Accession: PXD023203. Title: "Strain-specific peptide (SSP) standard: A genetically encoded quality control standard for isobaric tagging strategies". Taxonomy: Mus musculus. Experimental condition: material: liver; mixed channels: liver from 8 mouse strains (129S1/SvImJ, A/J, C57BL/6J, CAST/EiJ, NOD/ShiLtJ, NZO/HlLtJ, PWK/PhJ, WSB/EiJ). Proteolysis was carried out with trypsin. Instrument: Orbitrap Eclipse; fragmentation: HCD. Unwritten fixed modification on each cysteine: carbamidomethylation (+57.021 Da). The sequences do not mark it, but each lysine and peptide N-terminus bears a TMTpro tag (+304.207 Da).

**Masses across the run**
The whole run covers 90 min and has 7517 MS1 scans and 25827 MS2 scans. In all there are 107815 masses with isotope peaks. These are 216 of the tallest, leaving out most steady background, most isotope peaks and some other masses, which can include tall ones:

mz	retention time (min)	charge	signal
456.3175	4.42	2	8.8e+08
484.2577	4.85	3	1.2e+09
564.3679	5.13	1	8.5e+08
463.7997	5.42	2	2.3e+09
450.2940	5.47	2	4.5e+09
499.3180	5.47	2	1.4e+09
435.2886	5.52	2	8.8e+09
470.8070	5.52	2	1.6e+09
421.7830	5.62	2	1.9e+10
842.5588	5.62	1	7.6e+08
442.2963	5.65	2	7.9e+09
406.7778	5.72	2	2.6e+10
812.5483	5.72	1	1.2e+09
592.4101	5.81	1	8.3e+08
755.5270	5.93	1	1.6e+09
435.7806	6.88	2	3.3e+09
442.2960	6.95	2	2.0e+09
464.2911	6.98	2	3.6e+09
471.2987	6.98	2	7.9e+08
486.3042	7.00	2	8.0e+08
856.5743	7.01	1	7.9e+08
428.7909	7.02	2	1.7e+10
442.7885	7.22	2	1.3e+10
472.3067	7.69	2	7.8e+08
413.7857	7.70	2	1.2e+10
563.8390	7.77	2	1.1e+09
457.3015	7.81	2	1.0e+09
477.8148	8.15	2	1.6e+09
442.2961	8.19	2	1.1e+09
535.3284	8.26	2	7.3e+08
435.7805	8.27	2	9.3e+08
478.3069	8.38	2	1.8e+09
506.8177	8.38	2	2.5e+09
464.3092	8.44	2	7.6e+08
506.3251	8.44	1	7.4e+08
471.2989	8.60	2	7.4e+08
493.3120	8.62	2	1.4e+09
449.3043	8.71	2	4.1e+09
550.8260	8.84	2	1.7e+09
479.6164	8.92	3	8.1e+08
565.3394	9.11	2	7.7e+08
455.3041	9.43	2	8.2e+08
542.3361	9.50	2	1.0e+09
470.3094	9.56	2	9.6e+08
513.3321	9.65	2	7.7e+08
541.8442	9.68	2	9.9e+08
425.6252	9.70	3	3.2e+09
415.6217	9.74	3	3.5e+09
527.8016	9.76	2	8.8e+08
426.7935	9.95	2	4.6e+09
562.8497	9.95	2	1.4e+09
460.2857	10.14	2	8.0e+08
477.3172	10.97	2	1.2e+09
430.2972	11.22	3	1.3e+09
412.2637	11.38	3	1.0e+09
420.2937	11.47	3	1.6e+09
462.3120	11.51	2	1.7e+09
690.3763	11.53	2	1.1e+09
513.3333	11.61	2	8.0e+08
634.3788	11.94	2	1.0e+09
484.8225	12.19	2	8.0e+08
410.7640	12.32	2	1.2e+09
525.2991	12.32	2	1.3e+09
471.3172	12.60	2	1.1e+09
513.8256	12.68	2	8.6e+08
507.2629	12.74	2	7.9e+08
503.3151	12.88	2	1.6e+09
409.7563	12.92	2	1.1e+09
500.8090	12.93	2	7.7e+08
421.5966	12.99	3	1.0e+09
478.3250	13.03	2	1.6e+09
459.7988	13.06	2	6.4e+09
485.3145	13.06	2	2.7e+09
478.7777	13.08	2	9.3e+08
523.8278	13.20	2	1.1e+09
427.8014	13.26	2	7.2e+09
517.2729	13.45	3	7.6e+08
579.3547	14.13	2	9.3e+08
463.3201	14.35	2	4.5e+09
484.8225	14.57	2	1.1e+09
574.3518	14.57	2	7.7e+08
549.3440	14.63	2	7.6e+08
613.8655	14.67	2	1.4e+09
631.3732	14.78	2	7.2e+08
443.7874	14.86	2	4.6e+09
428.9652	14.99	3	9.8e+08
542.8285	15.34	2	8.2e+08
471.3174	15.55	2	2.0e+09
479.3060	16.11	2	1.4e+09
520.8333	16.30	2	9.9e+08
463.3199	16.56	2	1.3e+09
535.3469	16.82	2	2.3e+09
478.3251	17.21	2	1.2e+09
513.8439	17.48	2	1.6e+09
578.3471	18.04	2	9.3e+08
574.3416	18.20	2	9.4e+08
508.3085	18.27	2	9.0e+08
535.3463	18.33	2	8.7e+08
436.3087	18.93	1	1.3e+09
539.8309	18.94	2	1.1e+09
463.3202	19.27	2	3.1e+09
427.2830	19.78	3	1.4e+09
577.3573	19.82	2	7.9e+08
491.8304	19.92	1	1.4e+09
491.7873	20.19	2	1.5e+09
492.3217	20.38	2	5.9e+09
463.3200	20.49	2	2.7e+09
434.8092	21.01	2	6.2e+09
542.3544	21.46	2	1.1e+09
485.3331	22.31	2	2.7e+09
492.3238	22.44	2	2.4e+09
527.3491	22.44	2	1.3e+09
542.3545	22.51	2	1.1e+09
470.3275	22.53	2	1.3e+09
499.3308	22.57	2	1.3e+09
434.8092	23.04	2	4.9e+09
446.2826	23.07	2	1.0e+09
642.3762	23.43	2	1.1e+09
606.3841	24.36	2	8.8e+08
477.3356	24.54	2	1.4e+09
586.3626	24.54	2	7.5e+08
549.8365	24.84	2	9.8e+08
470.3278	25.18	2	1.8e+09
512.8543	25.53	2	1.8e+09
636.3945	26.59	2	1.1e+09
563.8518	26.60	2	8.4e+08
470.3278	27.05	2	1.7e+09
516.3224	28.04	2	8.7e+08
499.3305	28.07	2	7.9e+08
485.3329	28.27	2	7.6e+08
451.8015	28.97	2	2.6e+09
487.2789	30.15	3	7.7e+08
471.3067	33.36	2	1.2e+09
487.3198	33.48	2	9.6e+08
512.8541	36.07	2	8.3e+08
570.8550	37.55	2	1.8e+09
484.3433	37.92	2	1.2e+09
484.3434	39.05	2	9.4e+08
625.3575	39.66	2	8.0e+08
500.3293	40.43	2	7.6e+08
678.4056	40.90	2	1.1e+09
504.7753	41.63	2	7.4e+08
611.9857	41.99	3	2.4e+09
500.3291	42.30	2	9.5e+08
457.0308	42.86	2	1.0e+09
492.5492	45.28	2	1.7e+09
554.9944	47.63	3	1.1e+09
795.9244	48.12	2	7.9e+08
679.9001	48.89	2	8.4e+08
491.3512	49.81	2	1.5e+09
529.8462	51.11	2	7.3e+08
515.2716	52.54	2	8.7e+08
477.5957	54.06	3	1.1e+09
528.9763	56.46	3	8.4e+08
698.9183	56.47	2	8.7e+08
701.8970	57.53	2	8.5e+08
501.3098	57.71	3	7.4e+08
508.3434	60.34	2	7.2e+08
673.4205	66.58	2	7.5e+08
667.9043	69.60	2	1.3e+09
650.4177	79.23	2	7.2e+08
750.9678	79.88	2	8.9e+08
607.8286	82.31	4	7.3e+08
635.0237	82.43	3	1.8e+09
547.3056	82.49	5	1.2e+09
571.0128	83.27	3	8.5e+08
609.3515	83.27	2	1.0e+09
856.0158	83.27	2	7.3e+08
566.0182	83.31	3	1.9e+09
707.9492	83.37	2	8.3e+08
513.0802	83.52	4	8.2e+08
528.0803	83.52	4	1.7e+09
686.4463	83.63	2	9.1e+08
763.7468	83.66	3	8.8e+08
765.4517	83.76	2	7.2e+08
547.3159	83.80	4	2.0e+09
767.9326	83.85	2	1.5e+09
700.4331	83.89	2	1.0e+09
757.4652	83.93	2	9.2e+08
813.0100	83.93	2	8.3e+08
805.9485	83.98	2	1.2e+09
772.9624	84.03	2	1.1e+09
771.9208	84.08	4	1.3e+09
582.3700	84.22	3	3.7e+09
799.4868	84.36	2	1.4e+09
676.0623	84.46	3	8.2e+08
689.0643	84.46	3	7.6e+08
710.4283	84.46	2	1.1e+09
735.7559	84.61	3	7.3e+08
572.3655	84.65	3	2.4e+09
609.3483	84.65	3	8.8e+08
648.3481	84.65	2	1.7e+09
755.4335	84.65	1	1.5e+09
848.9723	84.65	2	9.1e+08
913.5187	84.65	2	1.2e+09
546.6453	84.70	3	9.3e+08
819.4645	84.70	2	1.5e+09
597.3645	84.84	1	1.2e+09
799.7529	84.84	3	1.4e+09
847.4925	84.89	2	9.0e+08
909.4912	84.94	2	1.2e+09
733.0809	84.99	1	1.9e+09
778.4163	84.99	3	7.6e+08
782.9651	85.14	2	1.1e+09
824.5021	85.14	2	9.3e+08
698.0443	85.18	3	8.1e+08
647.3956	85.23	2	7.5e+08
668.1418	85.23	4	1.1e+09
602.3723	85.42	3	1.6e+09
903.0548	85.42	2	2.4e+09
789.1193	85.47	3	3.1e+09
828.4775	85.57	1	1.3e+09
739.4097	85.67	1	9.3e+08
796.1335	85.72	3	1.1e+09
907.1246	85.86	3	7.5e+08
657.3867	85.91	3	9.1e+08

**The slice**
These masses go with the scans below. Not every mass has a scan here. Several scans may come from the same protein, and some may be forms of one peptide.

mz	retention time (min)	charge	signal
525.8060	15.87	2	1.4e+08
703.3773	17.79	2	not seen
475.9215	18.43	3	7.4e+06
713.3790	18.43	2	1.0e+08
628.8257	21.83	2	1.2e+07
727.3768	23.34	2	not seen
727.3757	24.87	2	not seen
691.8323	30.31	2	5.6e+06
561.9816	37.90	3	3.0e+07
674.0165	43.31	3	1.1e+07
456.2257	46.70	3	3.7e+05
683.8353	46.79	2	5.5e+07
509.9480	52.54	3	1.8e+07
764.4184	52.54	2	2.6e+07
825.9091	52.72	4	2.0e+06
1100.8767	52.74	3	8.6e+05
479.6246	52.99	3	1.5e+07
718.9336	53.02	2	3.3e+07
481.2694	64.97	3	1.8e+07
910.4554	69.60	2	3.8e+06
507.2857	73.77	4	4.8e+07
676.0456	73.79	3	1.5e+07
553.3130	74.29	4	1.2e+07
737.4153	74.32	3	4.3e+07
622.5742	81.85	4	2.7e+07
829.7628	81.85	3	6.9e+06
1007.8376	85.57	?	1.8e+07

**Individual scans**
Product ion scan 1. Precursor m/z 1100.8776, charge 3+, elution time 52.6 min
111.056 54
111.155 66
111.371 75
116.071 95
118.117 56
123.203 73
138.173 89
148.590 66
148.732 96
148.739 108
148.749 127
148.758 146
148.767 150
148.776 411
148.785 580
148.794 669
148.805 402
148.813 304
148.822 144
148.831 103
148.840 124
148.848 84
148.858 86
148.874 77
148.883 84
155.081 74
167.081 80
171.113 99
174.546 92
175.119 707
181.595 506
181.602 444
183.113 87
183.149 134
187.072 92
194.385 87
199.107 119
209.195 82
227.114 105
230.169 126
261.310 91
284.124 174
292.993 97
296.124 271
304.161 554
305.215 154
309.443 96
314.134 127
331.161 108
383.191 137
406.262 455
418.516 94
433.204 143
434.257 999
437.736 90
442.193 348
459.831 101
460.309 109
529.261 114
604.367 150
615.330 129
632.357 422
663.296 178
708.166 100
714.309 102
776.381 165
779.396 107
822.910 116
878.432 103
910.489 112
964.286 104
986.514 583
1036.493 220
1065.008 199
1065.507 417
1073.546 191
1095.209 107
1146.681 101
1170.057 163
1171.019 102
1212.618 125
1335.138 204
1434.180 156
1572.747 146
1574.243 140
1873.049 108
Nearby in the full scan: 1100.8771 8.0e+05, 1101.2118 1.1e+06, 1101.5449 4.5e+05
Annotation:
m/z 434.257: b1
m/z 175.119: y1
m/z 986.514: y8
m/z 304.161: y2
m/z 406.262: a1
m/z 632.357: b3
m/z 1065.507: y21^2+i
m/z 442.193: int PSEQ
m/z 296.124: int PSE-18
m/z 1036.493: y20^2
m/z 1335.138: y26^2
m/z 1065.008: y21^2
m/z 1073.546: b7
m/z 663.296: y5
m/z 284.124: int GPE
m/z 776.381: y6
m/z 1170.057: y23-17^2
m/z 1434.180: y28^2
m/z 305.215: tag ion
m/z 604.367: a3
m/z 433.204: y3
m/z 383.191: int PTPS
m/z 615.330: y10^2
m/z 314.134: int PSE
m/z 1212.618: b9-17
m/z 822.910: y15^2
m/z 1095.209: precursor-17^3
m/z 779.396: y14^2
Peptide candidates:
  EPTPSEQVGPEGSGSAAGESRPILTEEER (99%)

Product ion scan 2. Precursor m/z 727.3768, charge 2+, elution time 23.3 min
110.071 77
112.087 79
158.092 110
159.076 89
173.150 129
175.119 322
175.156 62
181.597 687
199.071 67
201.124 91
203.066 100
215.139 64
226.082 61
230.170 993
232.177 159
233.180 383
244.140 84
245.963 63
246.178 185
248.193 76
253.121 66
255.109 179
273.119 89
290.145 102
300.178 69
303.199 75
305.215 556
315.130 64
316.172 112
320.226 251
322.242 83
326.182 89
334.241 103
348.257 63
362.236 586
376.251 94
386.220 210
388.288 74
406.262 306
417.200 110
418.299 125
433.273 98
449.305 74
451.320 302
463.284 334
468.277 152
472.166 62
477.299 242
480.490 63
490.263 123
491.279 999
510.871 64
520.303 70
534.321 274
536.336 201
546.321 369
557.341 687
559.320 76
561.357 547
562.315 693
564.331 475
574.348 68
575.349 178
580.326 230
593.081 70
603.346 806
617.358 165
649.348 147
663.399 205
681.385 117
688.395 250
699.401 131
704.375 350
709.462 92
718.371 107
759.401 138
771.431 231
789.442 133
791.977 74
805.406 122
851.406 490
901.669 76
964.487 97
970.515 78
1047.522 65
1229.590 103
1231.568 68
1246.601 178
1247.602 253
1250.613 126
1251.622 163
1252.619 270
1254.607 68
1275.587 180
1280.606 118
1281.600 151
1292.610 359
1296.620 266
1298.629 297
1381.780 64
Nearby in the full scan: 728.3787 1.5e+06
Annotation:
m/z 603.346: y5
m/z 362.236: b1
m/z 305.215: tag ion
m/z 851.406: b6
m/z 175.119: y1
m/z 649.348: b4
m/z 490.263: y4
m/z 805.406: y7
m/z 158.092: y1-17
m/z 718.371: y6
m/z 334.241: a1
m/z 290.145: y2
m/z 964.487: b7
m/z 273.119: y2-17
m/z 112.087: immonium R-17
m/z 520.303: b3
m/z 1047.522: b8-18
Peptide candidates:
  GGTESDLTVS(+27.99)R (90%)

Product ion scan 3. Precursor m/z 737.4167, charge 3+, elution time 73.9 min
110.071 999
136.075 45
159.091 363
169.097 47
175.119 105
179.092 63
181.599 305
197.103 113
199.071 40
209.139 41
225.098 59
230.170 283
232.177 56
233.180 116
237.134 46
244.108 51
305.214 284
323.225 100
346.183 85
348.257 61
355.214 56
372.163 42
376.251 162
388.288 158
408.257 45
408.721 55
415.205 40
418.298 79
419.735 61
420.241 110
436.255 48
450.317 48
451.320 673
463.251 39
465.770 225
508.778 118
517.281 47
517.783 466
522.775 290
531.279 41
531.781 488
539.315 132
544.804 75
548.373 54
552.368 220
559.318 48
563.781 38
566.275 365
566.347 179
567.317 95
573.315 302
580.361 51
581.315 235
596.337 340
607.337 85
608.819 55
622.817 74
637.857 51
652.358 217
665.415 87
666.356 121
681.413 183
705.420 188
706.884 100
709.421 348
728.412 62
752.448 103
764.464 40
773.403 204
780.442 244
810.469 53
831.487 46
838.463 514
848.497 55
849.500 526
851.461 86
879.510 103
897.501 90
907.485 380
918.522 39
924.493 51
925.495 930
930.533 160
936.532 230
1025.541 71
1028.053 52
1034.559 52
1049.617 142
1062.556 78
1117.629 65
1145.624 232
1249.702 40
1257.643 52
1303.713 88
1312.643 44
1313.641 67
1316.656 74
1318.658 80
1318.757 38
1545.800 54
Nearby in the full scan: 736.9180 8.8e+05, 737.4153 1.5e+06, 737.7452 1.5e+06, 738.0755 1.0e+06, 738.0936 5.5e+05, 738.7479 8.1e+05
Annotation:
m/z 110.071: immonium H
m/z 925.495: b6
m/z 451.320: y1
m/z 849.500: y5
m/z 838.463: b5
m/z 531.781: b7^2
m/z 907.485: b6-18
m/z 709.421: b4
m/z 596.337: b3
m/z 522.775: b7-18^2
m/z 305.214: tag ion
m/z 581.315: b8^2
m/z 936.532: y6
m/z 552.368: y2
m/z 681.413: y3
m/z 376.251: b1
m/z 1049.617: y7
m/z 539.315: b2
m/z 197.103: int SH-28
m/z 752.448: y4
m/z 897.501: a6
m/z 1062.556: b7
m/z 348.257: a1
m/z 225.098: int SH
m/z 810.469: a5
m/z 1034.559: a7
m/z 637.857: b9^2
m/z 169.097: int PA
m/z 831.487: y5-18
m/z 237.134: int HV
m/z 136.075: immonium Y
m/z 209.139: int HV-28
m/z 918.522: y6-18
Peptide candidates:
  AYGIESHVLSPAETK (99%)

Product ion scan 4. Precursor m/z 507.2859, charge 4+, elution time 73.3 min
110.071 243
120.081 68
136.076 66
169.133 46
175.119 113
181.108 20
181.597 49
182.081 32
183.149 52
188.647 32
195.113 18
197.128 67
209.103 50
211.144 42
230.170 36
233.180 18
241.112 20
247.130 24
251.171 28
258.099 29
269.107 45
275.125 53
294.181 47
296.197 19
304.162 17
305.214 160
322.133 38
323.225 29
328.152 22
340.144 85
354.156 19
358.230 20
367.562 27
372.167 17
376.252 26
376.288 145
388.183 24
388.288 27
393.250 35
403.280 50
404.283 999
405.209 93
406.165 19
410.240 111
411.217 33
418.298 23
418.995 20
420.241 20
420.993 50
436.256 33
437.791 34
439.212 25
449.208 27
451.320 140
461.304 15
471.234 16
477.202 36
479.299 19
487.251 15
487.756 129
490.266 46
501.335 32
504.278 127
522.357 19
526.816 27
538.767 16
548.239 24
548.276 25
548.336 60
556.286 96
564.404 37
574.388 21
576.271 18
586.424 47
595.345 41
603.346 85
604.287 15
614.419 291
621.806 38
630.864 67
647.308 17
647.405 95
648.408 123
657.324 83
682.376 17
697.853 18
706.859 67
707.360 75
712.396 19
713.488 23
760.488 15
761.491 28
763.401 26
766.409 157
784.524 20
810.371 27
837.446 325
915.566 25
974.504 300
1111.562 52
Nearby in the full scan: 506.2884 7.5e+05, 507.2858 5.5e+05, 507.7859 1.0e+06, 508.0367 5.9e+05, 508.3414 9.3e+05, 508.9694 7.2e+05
Annotation:
m/z 404.283: b1
m/z 837.446: y7
m/z 974.504: y8
m/z 614.419: b3
m/z 110.071: immonium H
m/z 305.214: tag ion
m/z 766.409: y6
m/z 376.288: a1
m/z 487.756: y8^2
m/z 504.278: y4
m/z 175.119: y1
m/z 556.286: y9^2
m/z 405.209: y3
m/z 340.144: int AMH
m/z 603.346: y5
m/z 657.324: y11^2
m/z 707.360: y12^2+i
m/z 706.859: y12^2
m/z 630.864: b9^2
m/z 136.076: immonium Y
m/z 275.125: int HH
m/z 1111.562: y9
m/z 183.149: int PL-28
m/z 209.103: int HA
m/z 586.424: a3
m/z 269.107: int MH
m/z 211.144: int PL
m/z 595.345: b8^2
m/z 621.806: y10^2
m/z 477.202: int AMHH
m/z 501.335: b2
m/z 526.816: b7^2
m/z 763.401: y13^2
m/z 439.212: int VAMH
m/z 915.566: b6
m/z 247.130: int HH-28
m/z 388.183: y3-17
m/z 713.488: b4
m/z 784.524: b5
m/z 181.108: int HA-28
m/z 241.112: int MH-28
m/z 712.396: b10^2
m/z 406.165: int MHH
m/z 697.853: y12-18^2
m/z 304.162: y2
m/z 372.167: int HAY
m/z 471.234: int HAYV
m/z 487.251: y4-17
Peptide candidates:
  VPLVAMHHAYVVTER (99%)

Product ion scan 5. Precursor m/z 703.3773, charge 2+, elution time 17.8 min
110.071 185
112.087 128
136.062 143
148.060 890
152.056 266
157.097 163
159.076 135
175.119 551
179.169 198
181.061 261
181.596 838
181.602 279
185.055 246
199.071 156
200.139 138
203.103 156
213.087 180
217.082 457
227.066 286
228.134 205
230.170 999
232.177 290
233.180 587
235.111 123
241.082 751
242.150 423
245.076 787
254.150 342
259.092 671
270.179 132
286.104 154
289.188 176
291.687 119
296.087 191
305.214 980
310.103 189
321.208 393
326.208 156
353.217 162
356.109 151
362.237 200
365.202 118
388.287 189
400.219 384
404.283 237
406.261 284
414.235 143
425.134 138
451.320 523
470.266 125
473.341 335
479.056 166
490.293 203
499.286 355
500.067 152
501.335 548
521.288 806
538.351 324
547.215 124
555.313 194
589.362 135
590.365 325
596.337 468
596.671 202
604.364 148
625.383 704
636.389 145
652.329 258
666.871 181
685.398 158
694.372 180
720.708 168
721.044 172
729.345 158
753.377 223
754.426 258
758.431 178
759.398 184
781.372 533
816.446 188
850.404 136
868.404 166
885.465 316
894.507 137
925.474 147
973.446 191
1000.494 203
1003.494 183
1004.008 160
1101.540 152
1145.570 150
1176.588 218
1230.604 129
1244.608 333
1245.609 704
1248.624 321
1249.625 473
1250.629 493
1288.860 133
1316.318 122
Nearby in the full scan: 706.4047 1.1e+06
Annotation:
m/z 305.214: tag ion
m/z 521.288: b2
m/z 625.383: y3
m/z 781.372: b4
m/z 451.320: y1
m/z 538.351: y2
m/z 885.465: y5
m/z 406.261: b1
m/z 652.329: b3
m/z 754.426: y4
m/z 753.377: a4
m/z 1000.494: y6
m/z 694.372: precursor-18^2
m/z 868.404: b5
Peptide candidates:
  TDMESSK (99%)

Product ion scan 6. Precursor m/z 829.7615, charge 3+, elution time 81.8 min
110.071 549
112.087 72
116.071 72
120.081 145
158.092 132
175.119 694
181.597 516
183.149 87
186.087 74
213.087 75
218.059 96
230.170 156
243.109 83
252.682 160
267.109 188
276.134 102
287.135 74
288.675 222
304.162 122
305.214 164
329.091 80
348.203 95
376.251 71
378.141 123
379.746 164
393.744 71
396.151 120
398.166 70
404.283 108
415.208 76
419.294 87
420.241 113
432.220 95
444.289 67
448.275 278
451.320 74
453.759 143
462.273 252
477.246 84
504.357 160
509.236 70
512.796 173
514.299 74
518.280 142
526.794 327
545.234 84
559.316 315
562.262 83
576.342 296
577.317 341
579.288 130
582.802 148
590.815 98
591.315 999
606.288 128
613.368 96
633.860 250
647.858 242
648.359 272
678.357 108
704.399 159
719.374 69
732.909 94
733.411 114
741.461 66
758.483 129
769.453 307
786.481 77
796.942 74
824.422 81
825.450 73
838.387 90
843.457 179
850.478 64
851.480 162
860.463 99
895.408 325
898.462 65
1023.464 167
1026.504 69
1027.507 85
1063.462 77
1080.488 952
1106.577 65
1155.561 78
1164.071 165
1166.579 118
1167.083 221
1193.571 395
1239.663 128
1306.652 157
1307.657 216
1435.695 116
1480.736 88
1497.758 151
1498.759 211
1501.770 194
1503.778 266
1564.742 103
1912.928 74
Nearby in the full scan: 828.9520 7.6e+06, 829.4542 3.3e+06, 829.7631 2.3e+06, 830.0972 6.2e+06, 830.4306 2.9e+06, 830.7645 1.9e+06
Annotation:
m/z 591.315: b7^2
m/z 1080.488: y9
m/z 175.119: y1
m/z 110.071: immonium H
m/z 1193.571: y10
m/z 526.794: b6^2
m/z 895.408: y7
m/z 559.316: b2-17
m/z 769.453: b4-17
m/z 576.342: b2
m/z 648.359: b8^2+i
m/z 462.273: b5^2
m/z 647.858: b8^2
m/z 288.675: b2^2
m/z 1307.657: y11+i
m/z 267.109: int HE
m/z 1023.464: y8
m/z 305.214: tag ion
m/z 704.399: b9^2
m/z 1306.652: y11
m/z 582.802: b7-17^2
m/z 120.081: immonium F
m/z 453.759: b5-17^2
m/z 518.280: b6-17^2
m/z 158.092: y1-17
m/z 579.288: y4
m/z 758.483: a4
m/z 606.288: int PLHEE
m/z 378.141: int HEE-18
m/z 304.162: y2
m/z 396.151: int HEE
m/z 1435.695: y12
m/z 733.411: b10^2+i
m/z 678.357: y5
m/z 1564.742: y13
m/z 276.134: int FQ
m/z 218.059: int GC
m/z 348.203: int PLH
m/z 432.220: y3
m/z 732.909: b10^2
m/z 838.387: y6
m/z 477.246: int PLHE
m/z 562.262: y4-17
m/z 243.109: int GQG
m/z 786.481: b4
m/z 1063.462: y9-17
m/z 213.087: int DP
m/z 287.135: y2-17
m/z 186.087: int GQ
m/z 796.942: b11^2
m/z 825.450: b12^2
m/z 112.087: immonium R-17
m/z 393.744: b4^2
m/z 509.236: int LHEE
m/z 719.374: int PLHEEL
Peptide candidates:
  RDPLHEELLGQGCVFQER (99%)

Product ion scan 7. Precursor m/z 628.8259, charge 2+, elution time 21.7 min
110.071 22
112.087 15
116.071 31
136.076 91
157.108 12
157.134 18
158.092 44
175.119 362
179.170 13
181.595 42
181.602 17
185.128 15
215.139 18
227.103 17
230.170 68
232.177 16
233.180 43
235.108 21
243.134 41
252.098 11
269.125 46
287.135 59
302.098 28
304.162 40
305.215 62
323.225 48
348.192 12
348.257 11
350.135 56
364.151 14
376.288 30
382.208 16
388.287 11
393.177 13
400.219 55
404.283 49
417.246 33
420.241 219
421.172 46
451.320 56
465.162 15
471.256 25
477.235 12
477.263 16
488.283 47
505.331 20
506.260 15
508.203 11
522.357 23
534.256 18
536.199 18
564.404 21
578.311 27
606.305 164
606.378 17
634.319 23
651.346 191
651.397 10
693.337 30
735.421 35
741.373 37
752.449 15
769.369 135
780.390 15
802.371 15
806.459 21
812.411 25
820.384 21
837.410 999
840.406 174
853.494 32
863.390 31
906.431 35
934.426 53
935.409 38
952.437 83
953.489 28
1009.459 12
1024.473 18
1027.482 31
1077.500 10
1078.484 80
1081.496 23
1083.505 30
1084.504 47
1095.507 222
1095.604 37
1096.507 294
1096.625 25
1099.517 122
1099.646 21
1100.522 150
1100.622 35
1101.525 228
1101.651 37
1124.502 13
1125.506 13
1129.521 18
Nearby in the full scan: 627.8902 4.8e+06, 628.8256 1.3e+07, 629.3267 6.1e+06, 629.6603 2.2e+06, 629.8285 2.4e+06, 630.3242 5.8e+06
Annotation:
m/z 837.410: y7
m/z 175.119: y1
m/z 420.241: b1
m/z 651.346: y5
m/z 840.406: b5
m/z 606.305: b3
m/z 769.369: b4
m/z 136.076: immonium Y
m/z 305.215: tag ion
m/z 287.135: y2-17
m/z 350.135: int GEY
m/z 400.219: y3-17
m/z 488.283: y4
m/z 421.172: int GEYA
m/z 158.092: y1-17
m/z 243.134: int LE
m/z 304.162: y2
m/z 741.373: a4
m/z 417.246: y3
m/z 953.489: b6
m/z 578.311: a3
m/z 812.411: a5
m/z 471.256: y4-17
m/z 634.319: y5-17
m/z 820.384: y7-17
m/z 235.108: int YA
m/z 215.139: int LE-28
m/z 157.134: int AL-28
m/z 477.263: b2
m/z 112.087: immonium R-17
m/z 185.128: int AL
m/z 780.390: y6
m/z 364.151: int EYA
m/z 157.108: y1-18
m/z 348.192: int YAL
m/z 477.235: int EYAL
Peptide candidates:
  N(+0.98)GEYALER (99%)

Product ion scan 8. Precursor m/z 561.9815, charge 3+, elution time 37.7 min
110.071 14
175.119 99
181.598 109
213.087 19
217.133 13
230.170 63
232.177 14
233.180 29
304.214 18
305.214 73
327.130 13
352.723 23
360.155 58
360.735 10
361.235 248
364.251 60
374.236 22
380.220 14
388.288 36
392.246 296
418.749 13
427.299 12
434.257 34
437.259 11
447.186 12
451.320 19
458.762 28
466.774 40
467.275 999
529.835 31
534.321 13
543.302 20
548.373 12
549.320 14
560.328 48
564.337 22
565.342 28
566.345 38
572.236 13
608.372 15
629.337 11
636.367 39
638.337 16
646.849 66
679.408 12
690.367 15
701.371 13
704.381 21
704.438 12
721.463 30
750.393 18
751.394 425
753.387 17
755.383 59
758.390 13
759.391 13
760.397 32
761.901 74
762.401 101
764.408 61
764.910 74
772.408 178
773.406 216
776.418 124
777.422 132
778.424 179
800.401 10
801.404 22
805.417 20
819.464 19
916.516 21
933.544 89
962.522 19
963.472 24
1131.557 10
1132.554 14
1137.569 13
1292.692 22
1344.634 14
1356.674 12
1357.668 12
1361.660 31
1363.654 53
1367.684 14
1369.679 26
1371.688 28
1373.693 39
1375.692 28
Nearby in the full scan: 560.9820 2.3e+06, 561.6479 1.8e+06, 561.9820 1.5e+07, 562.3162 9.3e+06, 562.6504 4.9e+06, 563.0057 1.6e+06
Annotation:
m/z 467.275: y5^2
m/z 751.394: b4
m/z 392.246: b1
m/z 361.235: y3^2
m/z 175.119: y1
m/z 933.544: y5
m/z 305.214: tag ion
m/z 646.849: y8^2
m/z 364.251: a1
m/z 360.155: int PFD
m/z 636.367: b3
m/z 721.463: y3
m/z 458.762: y5-17^2
m/z 963.472: b6
m/z 352.723: y3-17^2
m/z 1292.692: y8
m/z 916.516: y5-17
m/z 213.087: int DP
m/z 819.464: y4-17
m/z 304.214: y2^2
m/z 638.337: y8-17^2
m/z 608.372: a3
m/z 418.749: y4^2
m/z 327.130: int PDN
m/z 572.236: int PFDPD
m/z 704.438: y3-17
Peptide candidates:
  SPFDPDNKR (99%)

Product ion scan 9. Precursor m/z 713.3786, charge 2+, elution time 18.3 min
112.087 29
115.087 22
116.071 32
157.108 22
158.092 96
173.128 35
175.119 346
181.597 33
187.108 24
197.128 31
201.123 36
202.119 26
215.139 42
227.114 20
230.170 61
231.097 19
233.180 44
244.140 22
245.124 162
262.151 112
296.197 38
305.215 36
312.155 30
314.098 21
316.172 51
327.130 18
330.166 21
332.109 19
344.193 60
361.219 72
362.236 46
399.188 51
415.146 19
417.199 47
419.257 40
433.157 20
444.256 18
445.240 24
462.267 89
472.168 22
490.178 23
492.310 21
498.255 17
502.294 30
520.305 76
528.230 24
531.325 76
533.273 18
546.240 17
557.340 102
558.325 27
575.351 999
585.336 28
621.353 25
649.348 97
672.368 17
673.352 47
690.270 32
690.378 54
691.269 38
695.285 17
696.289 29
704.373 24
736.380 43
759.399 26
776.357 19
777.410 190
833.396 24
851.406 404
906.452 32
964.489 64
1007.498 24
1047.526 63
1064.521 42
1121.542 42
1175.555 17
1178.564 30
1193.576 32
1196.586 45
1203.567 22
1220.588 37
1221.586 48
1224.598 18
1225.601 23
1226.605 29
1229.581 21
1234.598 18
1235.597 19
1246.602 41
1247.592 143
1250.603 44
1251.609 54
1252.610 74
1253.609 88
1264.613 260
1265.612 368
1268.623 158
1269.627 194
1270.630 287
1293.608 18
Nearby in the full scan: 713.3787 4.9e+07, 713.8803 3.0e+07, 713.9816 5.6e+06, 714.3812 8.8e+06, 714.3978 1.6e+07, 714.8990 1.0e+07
Against scan 2, the neutral mass is about 28.00 Da lighter. Recurring here: that scan's b1, b3, b4, b6, b7 and y1. Shifted by that mass: that scan's y2 to 262.151, y4 to 462.267, y5 to 575.351, y6 to 690.378, y7 to 777.410.
Annotation:
m/z 575.351: y5
m/z 851.406: b6
m/z 175.119: y1
m/z 777.410: y7
m/z 245.124: y2-17
m/z 262.151: y2
m/z 557.340: y5-18
m/z 649.348: b4
m/z 158.092: y1-17
m/z 462.267: y4
m/z 520.305: b3
m/z 361.219: y3
m/z 964.489: b7
m/z 1047.526: b8-18
m/z 344.193: y3-17
m/z 690.378: y6
m/z 417.199: int SDLT
m/z 673.352: y6-17
m/z 362.236: b1
m/z 736.380: b5
m/z 1064.521: y10
m/z 215.139: int LT
m/z 419.257: b2
m/z 201.123: int TV
m/z 305.215: tag ion
m/z 173.128: int TV-28
m/z 906.452: y8
m/z 197.128: int LT-18
m/z 502.294: b3-18
m/z 312.155: int DLT-18
m/z 112.087: immonium R-17
m/z 558.325: y5-17
m/z 759.399: y7-18
m/z 621.353: a4
m/z 833.396: b6-18
m/z 187.108: int VS
m/z 1007.498: y9
m/z 704.373: precursor-18^2
m/z 445.240: y4-17
m/z 244.140: y2-18
m/z 157.108: y1-18
m/z 314.098: int ESD-18
m/z 330.166: int DLT
m/z 492.310: a3
m/z 433.157: int TESD
m/z 332.109: int ESD
m/z 231.097: int TE
m/z 444.256: y4-18
m/z 672.368: y6-18
Peptide candidates:
  GGTESDLTVSR (99%)

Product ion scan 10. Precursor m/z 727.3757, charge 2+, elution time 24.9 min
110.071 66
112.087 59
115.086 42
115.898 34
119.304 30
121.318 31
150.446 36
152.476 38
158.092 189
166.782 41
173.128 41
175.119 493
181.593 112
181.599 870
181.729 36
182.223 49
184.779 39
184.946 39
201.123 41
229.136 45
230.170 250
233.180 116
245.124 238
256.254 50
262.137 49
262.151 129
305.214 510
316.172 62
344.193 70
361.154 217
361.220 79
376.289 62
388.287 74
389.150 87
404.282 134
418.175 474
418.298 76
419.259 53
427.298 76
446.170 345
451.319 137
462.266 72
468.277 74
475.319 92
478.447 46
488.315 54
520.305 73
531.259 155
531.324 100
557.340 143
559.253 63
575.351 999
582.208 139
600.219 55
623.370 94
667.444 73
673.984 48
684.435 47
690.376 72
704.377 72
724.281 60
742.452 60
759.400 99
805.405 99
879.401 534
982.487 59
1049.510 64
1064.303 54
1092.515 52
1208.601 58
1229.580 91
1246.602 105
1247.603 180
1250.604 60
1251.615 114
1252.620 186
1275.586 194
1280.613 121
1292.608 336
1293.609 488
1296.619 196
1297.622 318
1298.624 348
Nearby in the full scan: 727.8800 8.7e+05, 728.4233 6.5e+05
The same precursor as scan 2, but 2 min later. A modification may sit on another residue here, which would move the fragments between the two sites. The peaks in common include that scan's b3, y1 and y7.
Annotation:
m/z 575.351: y5
m/z 879.401: b6
m/z 305.214: tag ion
m/z 175.119: y1
m/z 245.124: y2-17
m/z 158.092: y1-17
m/z 557.340: y5-18
m/z 262.151: y2
m/z 805.405: y7
m/z 361.220: y3
m/z 520.305: b3
m/z 690.376: y6
m/z 462.266: y4
m/z 344.193: y3-17
m/z 112.087: immonium R-17
m/z 419.259: b2
m/z 1092.515: y10
Peptide candidates:
  GGTES(+27.99)DLTVSR (90%)

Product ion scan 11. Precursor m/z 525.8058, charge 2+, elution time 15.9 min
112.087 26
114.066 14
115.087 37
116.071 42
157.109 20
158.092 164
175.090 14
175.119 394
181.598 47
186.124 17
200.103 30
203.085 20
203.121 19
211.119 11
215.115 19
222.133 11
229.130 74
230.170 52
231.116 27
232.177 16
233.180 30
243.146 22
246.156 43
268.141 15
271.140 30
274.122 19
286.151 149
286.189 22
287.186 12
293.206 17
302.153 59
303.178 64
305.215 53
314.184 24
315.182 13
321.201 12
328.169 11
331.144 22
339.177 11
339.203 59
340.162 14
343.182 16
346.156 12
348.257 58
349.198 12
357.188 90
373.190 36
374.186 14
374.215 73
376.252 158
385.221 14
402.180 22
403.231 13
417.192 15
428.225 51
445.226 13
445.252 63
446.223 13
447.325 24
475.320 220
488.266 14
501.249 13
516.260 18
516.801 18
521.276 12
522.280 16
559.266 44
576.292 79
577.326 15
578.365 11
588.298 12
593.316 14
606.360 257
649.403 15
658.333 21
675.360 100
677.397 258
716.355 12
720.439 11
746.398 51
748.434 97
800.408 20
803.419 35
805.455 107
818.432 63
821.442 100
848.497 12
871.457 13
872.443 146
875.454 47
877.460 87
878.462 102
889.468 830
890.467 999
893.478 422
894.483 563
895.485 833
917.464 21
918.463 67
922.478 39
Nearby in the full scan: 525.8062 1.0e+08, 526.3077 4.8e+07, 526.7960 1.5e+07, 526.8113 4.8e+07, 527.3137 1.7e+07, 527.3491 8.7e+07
Annotation:
m/z 175.119: y1
m/z 677.397: b4
m/z 606.360: b3
m/z 475.320: b2
m/z 158.092: y1-17
m/z 376.252: b1
m/z 286.151: y3-17
m/z 805.455: b6
m/z 675.360: y7
m/z 748.434: b5
m/z 357.188: y4-17
m/z 576.292: y6
m/z 229.130: y2-17
m/z 374.215: y4
m/z 303.178: y3
m/z 445.252: y5
m/z 302.153: int VMA
m/z 348.257: a1
m/z 305.215: tag ion
m/z 428.225: y5-17
m/z 559.266: y6-17
m/z 246.156: y2
m/z 373.190: int VMAA
m/z 200.103: int AAG
m/z 271.140: int AAGA
m/z 112.087: immonium R-17
m/z 447.325: a2
m/z 331.144: int MAAG
m/z 658.333: y7-17
m/z 157.109: y1-18
m/z 274.122: int MAA
m/z 516.801: precursor-18^2
m/z 649.403: a4
m/z 578.365: a3
m/z 720.439: a5
Peptide candidates:
  AVMAAGAR (99%)

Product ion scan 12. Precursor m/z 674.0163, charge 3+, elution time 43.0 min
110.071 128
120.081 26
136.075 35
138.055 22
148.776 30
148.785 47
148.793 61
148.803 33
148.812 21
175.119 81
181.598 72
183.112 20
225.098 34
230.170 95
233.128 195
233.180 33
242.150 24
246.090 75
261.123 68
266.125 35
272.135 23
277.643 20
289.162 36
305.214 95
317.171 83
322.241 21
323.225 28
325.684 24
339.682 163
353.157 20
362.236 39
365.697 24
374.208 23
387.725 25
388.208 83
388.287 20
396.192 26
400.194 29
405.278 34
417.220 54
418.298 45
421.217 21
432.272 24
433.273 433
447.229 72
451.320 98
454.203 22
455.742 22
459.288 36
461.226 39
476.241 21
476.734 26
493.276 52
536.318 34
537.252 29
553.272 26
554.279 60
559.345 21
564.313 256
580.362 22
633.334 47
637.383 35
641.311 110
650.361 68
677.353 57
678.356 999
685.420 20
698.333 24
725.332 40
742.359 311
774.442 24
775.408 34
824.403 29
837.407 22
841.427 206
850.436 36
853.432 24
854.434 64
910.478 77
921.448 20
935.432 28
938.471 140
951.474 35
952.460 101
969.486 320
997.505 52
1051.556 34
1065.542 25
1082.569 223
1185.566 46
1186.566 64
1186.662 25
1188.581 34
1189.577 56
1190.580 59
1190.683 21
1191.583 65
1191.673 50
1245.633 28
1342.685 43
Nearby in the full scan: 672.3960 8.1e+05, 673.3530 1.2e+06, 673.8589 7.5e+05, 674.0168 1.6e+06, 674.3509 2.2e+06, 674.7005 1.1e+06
Annotation:
m/z 678.356: b3
m/z 433.273: b1
m/z 969.486: y8
m/z 742.359: y6
m/z 564.313: b2
m/z 1082.569: y9
m/z 841.427: y7
m/z 233.128: int PY-28
m/z 938.471: b5
m/z 110.071: immonium H
m/z 641.311: y5
m/z 952.460: y8-17
m/z 305.214: tag ion
m/z 175.119: y1
m/z 910.478: a5
m/z 246.090: int MN
m/z 261.123: int PY
m/z 650.361: a3
m/z 554.279: y4
m/z 417.220: y3
m/z 1342.685: y11
m/z 725.332: y6-17
m/z 289.162: y2
m/z 266.125: int HQ
m/z 951.474: y8-18
m/z 136.075: immonium Y
m/z 775.408: b4
m/z 1051.556: b6
m/z 536.318: a2
m/z 405.278: a1
m/z 225.098: int SH
m/z 400.194: y3-17
m/z 537.252: y4-17
m/z 824.403: y7-17
m/z 1245.633: y10
m/z 476.734: y8-17^2
m/z 1065.542: y9-17
m/z 242.150: int IQ
m/z 272.135: y2-17
m/z 374.208: int PYI
m/z 454.203: int TSHQ
m/z 421.217: y7^2
m/z 476.241: y8-18^2
m/z 921.448: b5-17
m/z 277.643: y4^2
m/z 353.157: int SHQ
Peptide candidates:
  QMNPYIQVTSHQNR (99%)

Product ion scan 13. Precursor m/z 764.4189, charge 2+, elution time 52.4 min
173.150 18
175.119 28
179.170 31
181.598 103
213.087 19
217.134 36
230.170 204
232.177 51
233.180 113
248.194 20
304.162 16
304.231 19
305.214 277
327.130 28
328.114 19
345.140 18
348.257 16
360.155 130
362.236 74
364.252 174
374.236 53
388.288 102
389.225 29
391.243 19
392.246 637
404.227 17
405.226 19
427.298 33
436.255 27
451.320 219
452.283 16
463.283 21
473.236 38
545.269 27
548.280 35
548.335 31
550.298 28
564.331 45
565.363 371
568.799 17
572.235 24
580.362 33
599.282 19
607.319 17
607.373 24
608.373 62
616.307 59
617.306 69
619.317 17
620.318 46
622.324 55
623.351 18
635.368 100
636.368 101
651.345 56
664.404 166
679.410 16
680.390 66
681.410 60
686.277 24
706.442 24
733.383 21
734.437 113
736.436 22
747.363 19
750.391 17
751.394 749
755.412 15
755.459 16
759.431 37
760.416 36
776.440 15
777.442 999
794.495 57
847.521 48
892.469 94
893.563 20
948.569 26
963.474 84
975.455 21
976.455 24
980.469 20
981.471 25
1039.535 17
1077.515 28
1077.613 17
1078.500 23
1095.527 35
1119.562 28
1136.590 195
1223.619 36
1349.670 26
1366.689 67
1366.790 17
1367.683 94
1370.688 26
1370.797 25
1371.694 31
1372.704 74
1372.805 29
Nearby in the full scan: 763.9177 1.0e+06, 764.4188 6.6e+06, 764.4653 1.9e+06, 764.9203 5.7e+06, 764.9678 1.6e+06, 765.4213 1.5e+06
Compared with scan 8, the neutral mass is about 156.10 Da lighter. The peaks in common include scan 8's b1, b3, b4 and b6. Shifted by that mass, divided by the ion's charge: that scan's y3 to 565.363 (y2 here), y5 to 777.442 (y4 here), y5^2 to 389.225 (y4^2 here), y8 to 1136.590 (y7 here), y8^2 to 568.799 (y7^2 here).
Annotation:
m/z 777.442: y4
m/z 751.394: b4
m/z 392.246: b1
m/z 565.363: y2
m/z 305.214: tag ion
m/z 451.320: y1
m/z 1136.590: y7
m/z 364.252: a1
m/z 360.155: int PFD
m/z 636.368: b3
m/z 892.469: y5
m/z 963.474: b6
m/z 680.390: y3
m/z 608.373: a3
m/z 759.431: y4-18
m/z 760.416: y4-17
m/z 548.335: y2-17
m/z 389.225: y4^2
m/z 327.130: int PDN
m/z 1077.515: b7
m/z 1119.562: y7-17
m/z 686.277: int PFDPDN
m/z 572.235: int PFDPD
m/z 733.383: b4-18
m/z 328.114: int DPD
m/z 213.087: int DP
m/z 1039.535: y6
m/z 568.799: y7^2
m/z 755.412: precursor-18^2
Peptide candidates:
  SPFDPDNK (99%)

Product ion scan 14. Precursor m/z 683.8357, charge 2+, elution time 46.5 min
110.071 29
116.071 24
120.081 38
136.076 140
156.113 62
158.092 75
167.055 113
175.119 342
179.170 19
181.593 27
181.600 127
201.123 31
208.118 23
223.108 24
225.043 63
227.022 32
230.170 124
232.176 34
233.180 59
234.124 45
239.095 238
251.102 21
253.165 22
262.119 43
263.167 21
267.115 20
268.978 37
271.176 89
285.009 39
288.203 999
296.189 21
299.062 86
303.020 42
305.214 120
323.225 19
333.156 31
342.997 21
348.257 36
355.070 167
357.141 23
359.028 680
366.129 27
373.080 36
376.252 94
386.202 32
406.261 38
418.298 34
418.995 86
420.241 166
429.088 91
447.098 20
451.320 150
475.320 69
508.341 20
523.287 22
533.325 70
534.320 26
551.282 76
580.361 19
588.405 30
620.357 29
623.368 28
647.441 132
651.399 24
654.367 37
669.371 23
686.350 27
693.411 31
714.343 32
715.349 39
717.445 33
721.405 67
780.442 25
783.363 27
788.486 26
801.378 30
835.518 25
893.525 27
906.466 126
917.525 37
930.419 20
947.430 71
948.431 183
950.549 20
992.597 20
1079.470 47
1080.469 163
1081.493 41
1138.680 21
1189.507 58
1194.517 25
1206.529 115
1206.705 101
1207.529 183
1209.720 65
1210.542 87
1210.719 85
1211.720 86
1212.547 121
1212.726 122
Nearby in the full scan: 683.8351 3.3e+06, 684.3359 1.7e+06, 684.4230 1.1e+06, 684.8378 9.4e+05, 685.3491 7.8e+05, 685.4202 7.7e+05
Annotation:
m/z 288.203: y2
m/z 175.119: y1
m/z 420.241: b1
m/z 136.076: immonium Y
m/z 305.214: tag ion
m/z 271.176: y2-17
m/z 551.282: b2
m/z 158.092: y1-17
m/z 947.430: y7
m/z 1079.470: b6
m/z 714.343: b3
m/z 386.202: y3-17
m/z 801.378: b4
m/z 366.129: int SYD
m/z 686.350: a3
m/z 783.363: b4-18
m/z 523.287: a2
Peptide candidates:
  DMYSYDIR (99%)

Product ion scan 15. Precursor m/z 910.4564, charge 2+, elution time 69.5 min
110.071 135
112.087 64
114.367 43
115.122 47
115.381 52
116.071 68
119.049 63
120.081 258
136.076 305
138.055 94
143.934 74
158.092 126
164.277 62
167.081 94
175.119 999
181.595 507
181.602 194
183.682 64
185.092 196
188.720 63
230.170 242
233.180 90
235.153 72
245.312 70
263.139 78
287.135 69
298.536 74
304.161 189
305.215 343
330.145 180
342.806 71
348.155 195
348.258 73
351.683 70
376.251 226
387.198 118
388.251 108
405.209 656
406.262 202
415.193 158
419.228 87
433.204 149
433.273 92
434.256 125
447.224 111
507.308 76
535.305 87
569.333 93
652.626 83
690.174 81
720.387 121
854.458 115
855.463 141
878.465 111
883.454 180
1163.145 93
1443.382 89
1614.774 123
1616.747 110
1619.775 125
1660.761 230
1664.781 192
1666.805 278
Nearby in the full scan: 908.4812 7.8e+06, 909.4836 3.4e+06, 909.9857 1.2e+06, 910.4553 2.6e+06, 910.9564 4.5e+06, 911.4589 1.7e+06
Annotation: -
Peptide candidates: no peptide assigned

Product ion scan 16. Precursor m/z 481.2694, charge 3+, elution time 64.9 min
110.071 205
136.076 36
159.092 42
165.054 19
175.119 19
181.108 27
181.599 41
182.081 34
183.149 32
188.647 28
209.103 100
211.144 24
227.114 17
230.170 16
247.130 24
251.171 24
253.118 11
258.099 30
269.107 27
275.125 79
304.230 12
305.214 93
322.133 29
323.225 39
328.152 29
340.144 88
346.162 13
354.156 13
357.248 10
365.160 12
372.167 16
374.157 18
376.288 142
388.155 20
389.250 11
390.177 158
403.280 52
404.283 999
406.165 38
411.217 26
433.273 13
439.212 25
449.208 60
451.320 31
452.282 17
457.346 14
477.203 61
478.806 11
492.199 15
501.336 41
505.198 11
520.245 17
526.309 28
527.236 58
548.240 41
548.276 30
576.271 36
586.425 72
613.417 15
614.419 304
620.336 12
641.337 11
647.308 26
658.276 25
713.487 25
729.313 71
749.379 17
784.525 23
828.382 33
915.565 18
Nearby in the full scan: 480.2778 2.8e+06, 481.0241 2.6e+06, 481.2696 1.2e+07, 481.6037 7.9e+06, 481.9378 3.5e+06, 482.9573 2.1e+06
Against scan 4, the neutral mass is about 584.33 Da lighter. The peaks in common include scan 4's b1, b2, b3, b4, b5 and b6. Moved by the same mass, divided by the ion's charge: that scan's y6 to 182.081 (y1 here), y7 to 253.118 (y2 here), y8 to 390.177 (y3 here), y9 to 527.236 (y4 here), y11^2 to 365.160 (y6^2 here).
Annotation:
m/z 404.283: b1
m/z 614.419: b3
m/z 110.071: immonium H
m/z 390.177: y3
m/z 376.288: a1
m/z 209.103: int HA
m/z 305.214: tag ion
m/z 340.144: int AMH
m/z 275.125: int HH
m/z 586.425: a3
m/z 729.313: y6
m/z 477.203: int AMHH
m/z 527.236: y4
m/z 501.336: b2
m/z 406.165: int MHH
m/z 136.076: immonium Y
m/z 182.081: y1
m/z 828.382: y7
m/z 183.149: int PL-28
m/z 269.107: int MH
m/z 181.108: int HA-28
m/z 439.212: int VAMH
m/z 658.276: y5
m/z 713.487: b4
m/z 247.130: int HH-28
m/z 211.144: int PL
m/z 784.525: b5
m/z 915.565: b6
m/z 372.167: y3-18
m/z 346.162: int HHA
m/z 365.160: y6^2
m/z 253.118: y2
Peptide candidates:
  VPLVAMHHAY (99%)

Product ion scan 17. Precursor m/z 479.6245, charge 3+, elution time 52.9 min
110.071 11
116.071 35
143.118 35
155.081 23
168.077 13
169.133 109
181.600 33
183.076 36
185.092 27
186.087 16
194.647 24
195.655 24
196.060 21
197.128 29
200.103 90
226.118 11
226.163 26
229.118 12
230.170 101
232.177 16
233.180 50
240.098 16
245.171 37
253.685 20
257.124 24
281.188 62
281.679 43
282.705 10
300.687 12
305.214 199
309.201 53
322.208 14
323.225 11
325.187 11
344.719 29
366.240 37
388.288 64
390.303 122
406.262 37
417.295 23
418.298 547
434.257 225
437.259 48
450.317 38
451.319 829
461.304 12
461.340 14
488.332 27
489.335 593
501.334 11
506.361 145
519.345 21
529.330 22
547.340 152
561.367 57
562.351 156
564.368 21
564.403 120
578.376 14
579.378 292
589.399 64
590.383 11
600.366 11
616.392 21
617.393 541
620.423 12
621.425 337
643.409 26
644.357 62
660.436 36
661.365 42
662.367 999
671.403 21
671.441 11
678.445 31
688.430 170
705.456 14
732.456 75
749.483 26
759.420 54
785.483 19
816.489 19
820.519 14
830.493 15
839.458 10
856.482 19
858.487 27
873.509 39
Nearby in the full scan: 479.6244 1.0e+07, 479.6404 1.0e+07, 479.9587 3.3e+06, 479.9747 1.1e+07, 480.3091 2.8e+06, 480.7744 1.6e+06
Annotation:
m/z 662.367: b3
m/z 451.319: y1
m/z 579.378: y2
m/z 434.257: b1
m/z 305.214: tag ion
m/z 562.351: y2-17
m/z 547.340: b2
m/z 169.133: int PV-28
m/z 644.357: b3-18
m/z 561.367: y2-18
m/z 759.420: b4
m/z 281.679: y2-17^2
m/z 406.262: a1
m/z 660.436: y3-18
m/z 678.445: y3
m/z 197.128: int PV
m/z 858.487: b5
m/z 226.163: y1^2
m/z 529.330: b2-18
m/z 519.345: a2
m/z 830.493: a5
m/z 229.118: int LD
m/z 325.187: int PVQ
Peptide candidates:
  ELDPVQK (99%)

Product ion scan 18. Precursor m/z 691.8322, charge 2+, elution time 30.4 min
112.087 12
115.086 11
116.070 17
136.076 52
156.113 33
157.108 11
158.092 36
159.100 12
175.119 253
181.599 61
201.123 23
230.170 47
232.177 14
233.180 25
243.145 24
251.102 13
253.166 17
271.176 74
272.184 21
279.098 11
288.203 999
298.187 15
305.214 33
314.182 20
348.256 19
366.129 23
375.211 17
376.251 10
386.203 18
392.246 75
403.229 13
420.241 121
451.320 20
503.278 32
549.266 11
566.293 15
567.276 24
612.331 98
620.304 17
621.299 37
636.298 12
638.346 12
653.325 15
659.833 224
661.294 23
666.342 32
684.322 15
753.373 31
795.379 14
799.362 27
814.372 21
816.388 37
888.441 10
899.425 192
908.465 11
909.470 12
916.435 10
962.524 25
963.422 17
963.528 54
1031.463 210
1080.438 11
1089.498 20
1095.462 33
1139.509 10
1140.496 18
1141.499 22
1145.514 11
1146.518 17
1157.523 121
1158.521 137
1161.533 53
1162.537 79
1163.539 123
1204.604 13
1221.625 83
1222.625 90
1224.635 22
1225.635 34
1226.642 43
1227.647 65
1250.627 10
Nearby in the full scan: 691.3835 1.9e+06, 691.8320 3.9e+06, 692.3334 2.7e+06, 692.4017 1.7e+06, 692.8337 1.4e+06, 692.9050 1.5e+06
Relative to scan 14, this peptide measures about 15.99 Da heavier. Recurring here: that scan's b1, y1 and y2. Moved by the same mass: that scan's b2 to 567.276, b6 to 1095.462, y7 to 963.422.
Annotation:
m/z 288.203: y2
m/z 175.119: y1
m/z 659.833: precursor-64^2
m/z 1031.463: b6-64
m/z 899.425: y7-64
m/z 420.241: b1
m/z 392.246: a1
m/z 271.176: y2-17
m/z 136.076: immonium Y
m/z 816.388: y6
m/z 158.092: y1-17
m/z 1095.462: b6
m/z 305.214: tag ion
m/z 503.278: b2-64
m/z 666.342: b3-64
m/z 753.373: b4-64
m/z 799.362: b4-18
m/z 567.276: b2
m/z 366.129: int SYD
m/z 386.203: y3-17
m/z 963.422: y7
m/z 653.325: y5
m/z 566.293: y4
m/z 251.102: int YS
m/z 403.229: y3
m/z 112.087: immonium R-17
m/z 636.298: y5-17
m/z 549.266: b2-18
m/z 279.098: int YD
m/z 157.108: y1-18
m/z 916.435: b5-64
Peptide candidates:
  DM(+15.99)YSYDIR (99%)

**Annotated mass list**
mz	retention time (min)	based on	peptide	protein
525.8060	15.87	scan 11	AVMAAGAR	Sardh
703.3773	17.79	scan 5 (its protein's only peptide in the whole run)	TDMESSK	Guk1 (rests on one peptide)
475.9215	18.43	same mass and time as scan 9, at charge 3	GGTESDLTVSR	Sardh
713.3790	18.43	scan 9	GGTESDLTVSR	Sardh
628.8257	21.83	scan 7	N(+0.98)GEYALER	Sardh
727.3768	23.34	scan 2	GGTESDLTVS(+27.99)R	Sardh
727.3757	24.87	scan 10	GGTES(+27.99)DLTVSR	Sardh
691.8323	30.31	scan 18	DM(+15.99)YSYDIR	Sardh
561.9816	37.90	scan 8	SPFDPDNKR	Sardh
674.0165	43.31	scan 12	QMNPYIQVTSHQNR	Uba1
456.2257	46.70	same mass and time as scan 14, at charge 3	DMYSYDIR	Sardh
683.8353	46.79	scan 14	DMYSYDIR	Sardh
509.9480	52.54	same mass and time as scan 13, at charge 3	SPFDPDNK	Sardh
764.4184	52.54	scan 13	SPFDPDNK	Sardh
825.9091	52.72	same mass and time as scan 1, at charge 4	EPTPSEQVGPEGSGSAAGESRPILTEEER	Ubxn1
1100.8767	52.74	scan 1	EPTPSEQVGPEGSGSAAGESRPILTEEER	Ubxn1
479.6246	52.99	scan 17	ELDPVQK	Atp5pf
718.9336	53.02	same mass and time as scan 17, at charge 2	ELDPVQK	Atp5pf
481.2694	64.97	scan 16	VPLVAMHHAY	Sardh
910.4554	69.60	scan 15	unknown	-
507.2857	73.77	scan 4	VPLVAMHHAYVVTER	Sardh
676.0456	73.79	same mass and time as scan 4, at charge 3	VPLVAMHHAYVVTER	Sardh
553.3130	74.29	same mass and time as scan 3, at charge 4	AYGIESHVLSPAETK	Sardh
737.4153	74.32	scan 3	AYGIESHVLSPAETK	Sardh
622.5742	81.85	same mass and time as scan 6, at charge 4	RDPLHEELLGQGCVFQER	Sardh
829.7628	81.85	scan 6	RDPLHEELLGQGCVFQER	Sardh
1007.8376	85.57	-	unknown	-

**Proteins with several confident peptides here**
- Scans 2, 3, 4, 6, 7, 8, 9, 10, 11, 13, 14, 16 and 18: 10 peptides of Sarcosine dehydrogenase, mitochondrial (Sardh, Q99LB7). These scans cover residues 175-189, 287-301, 437-444, 486-503, 616-626, 751-758, 886-893 and 906-914 of its 919 residues.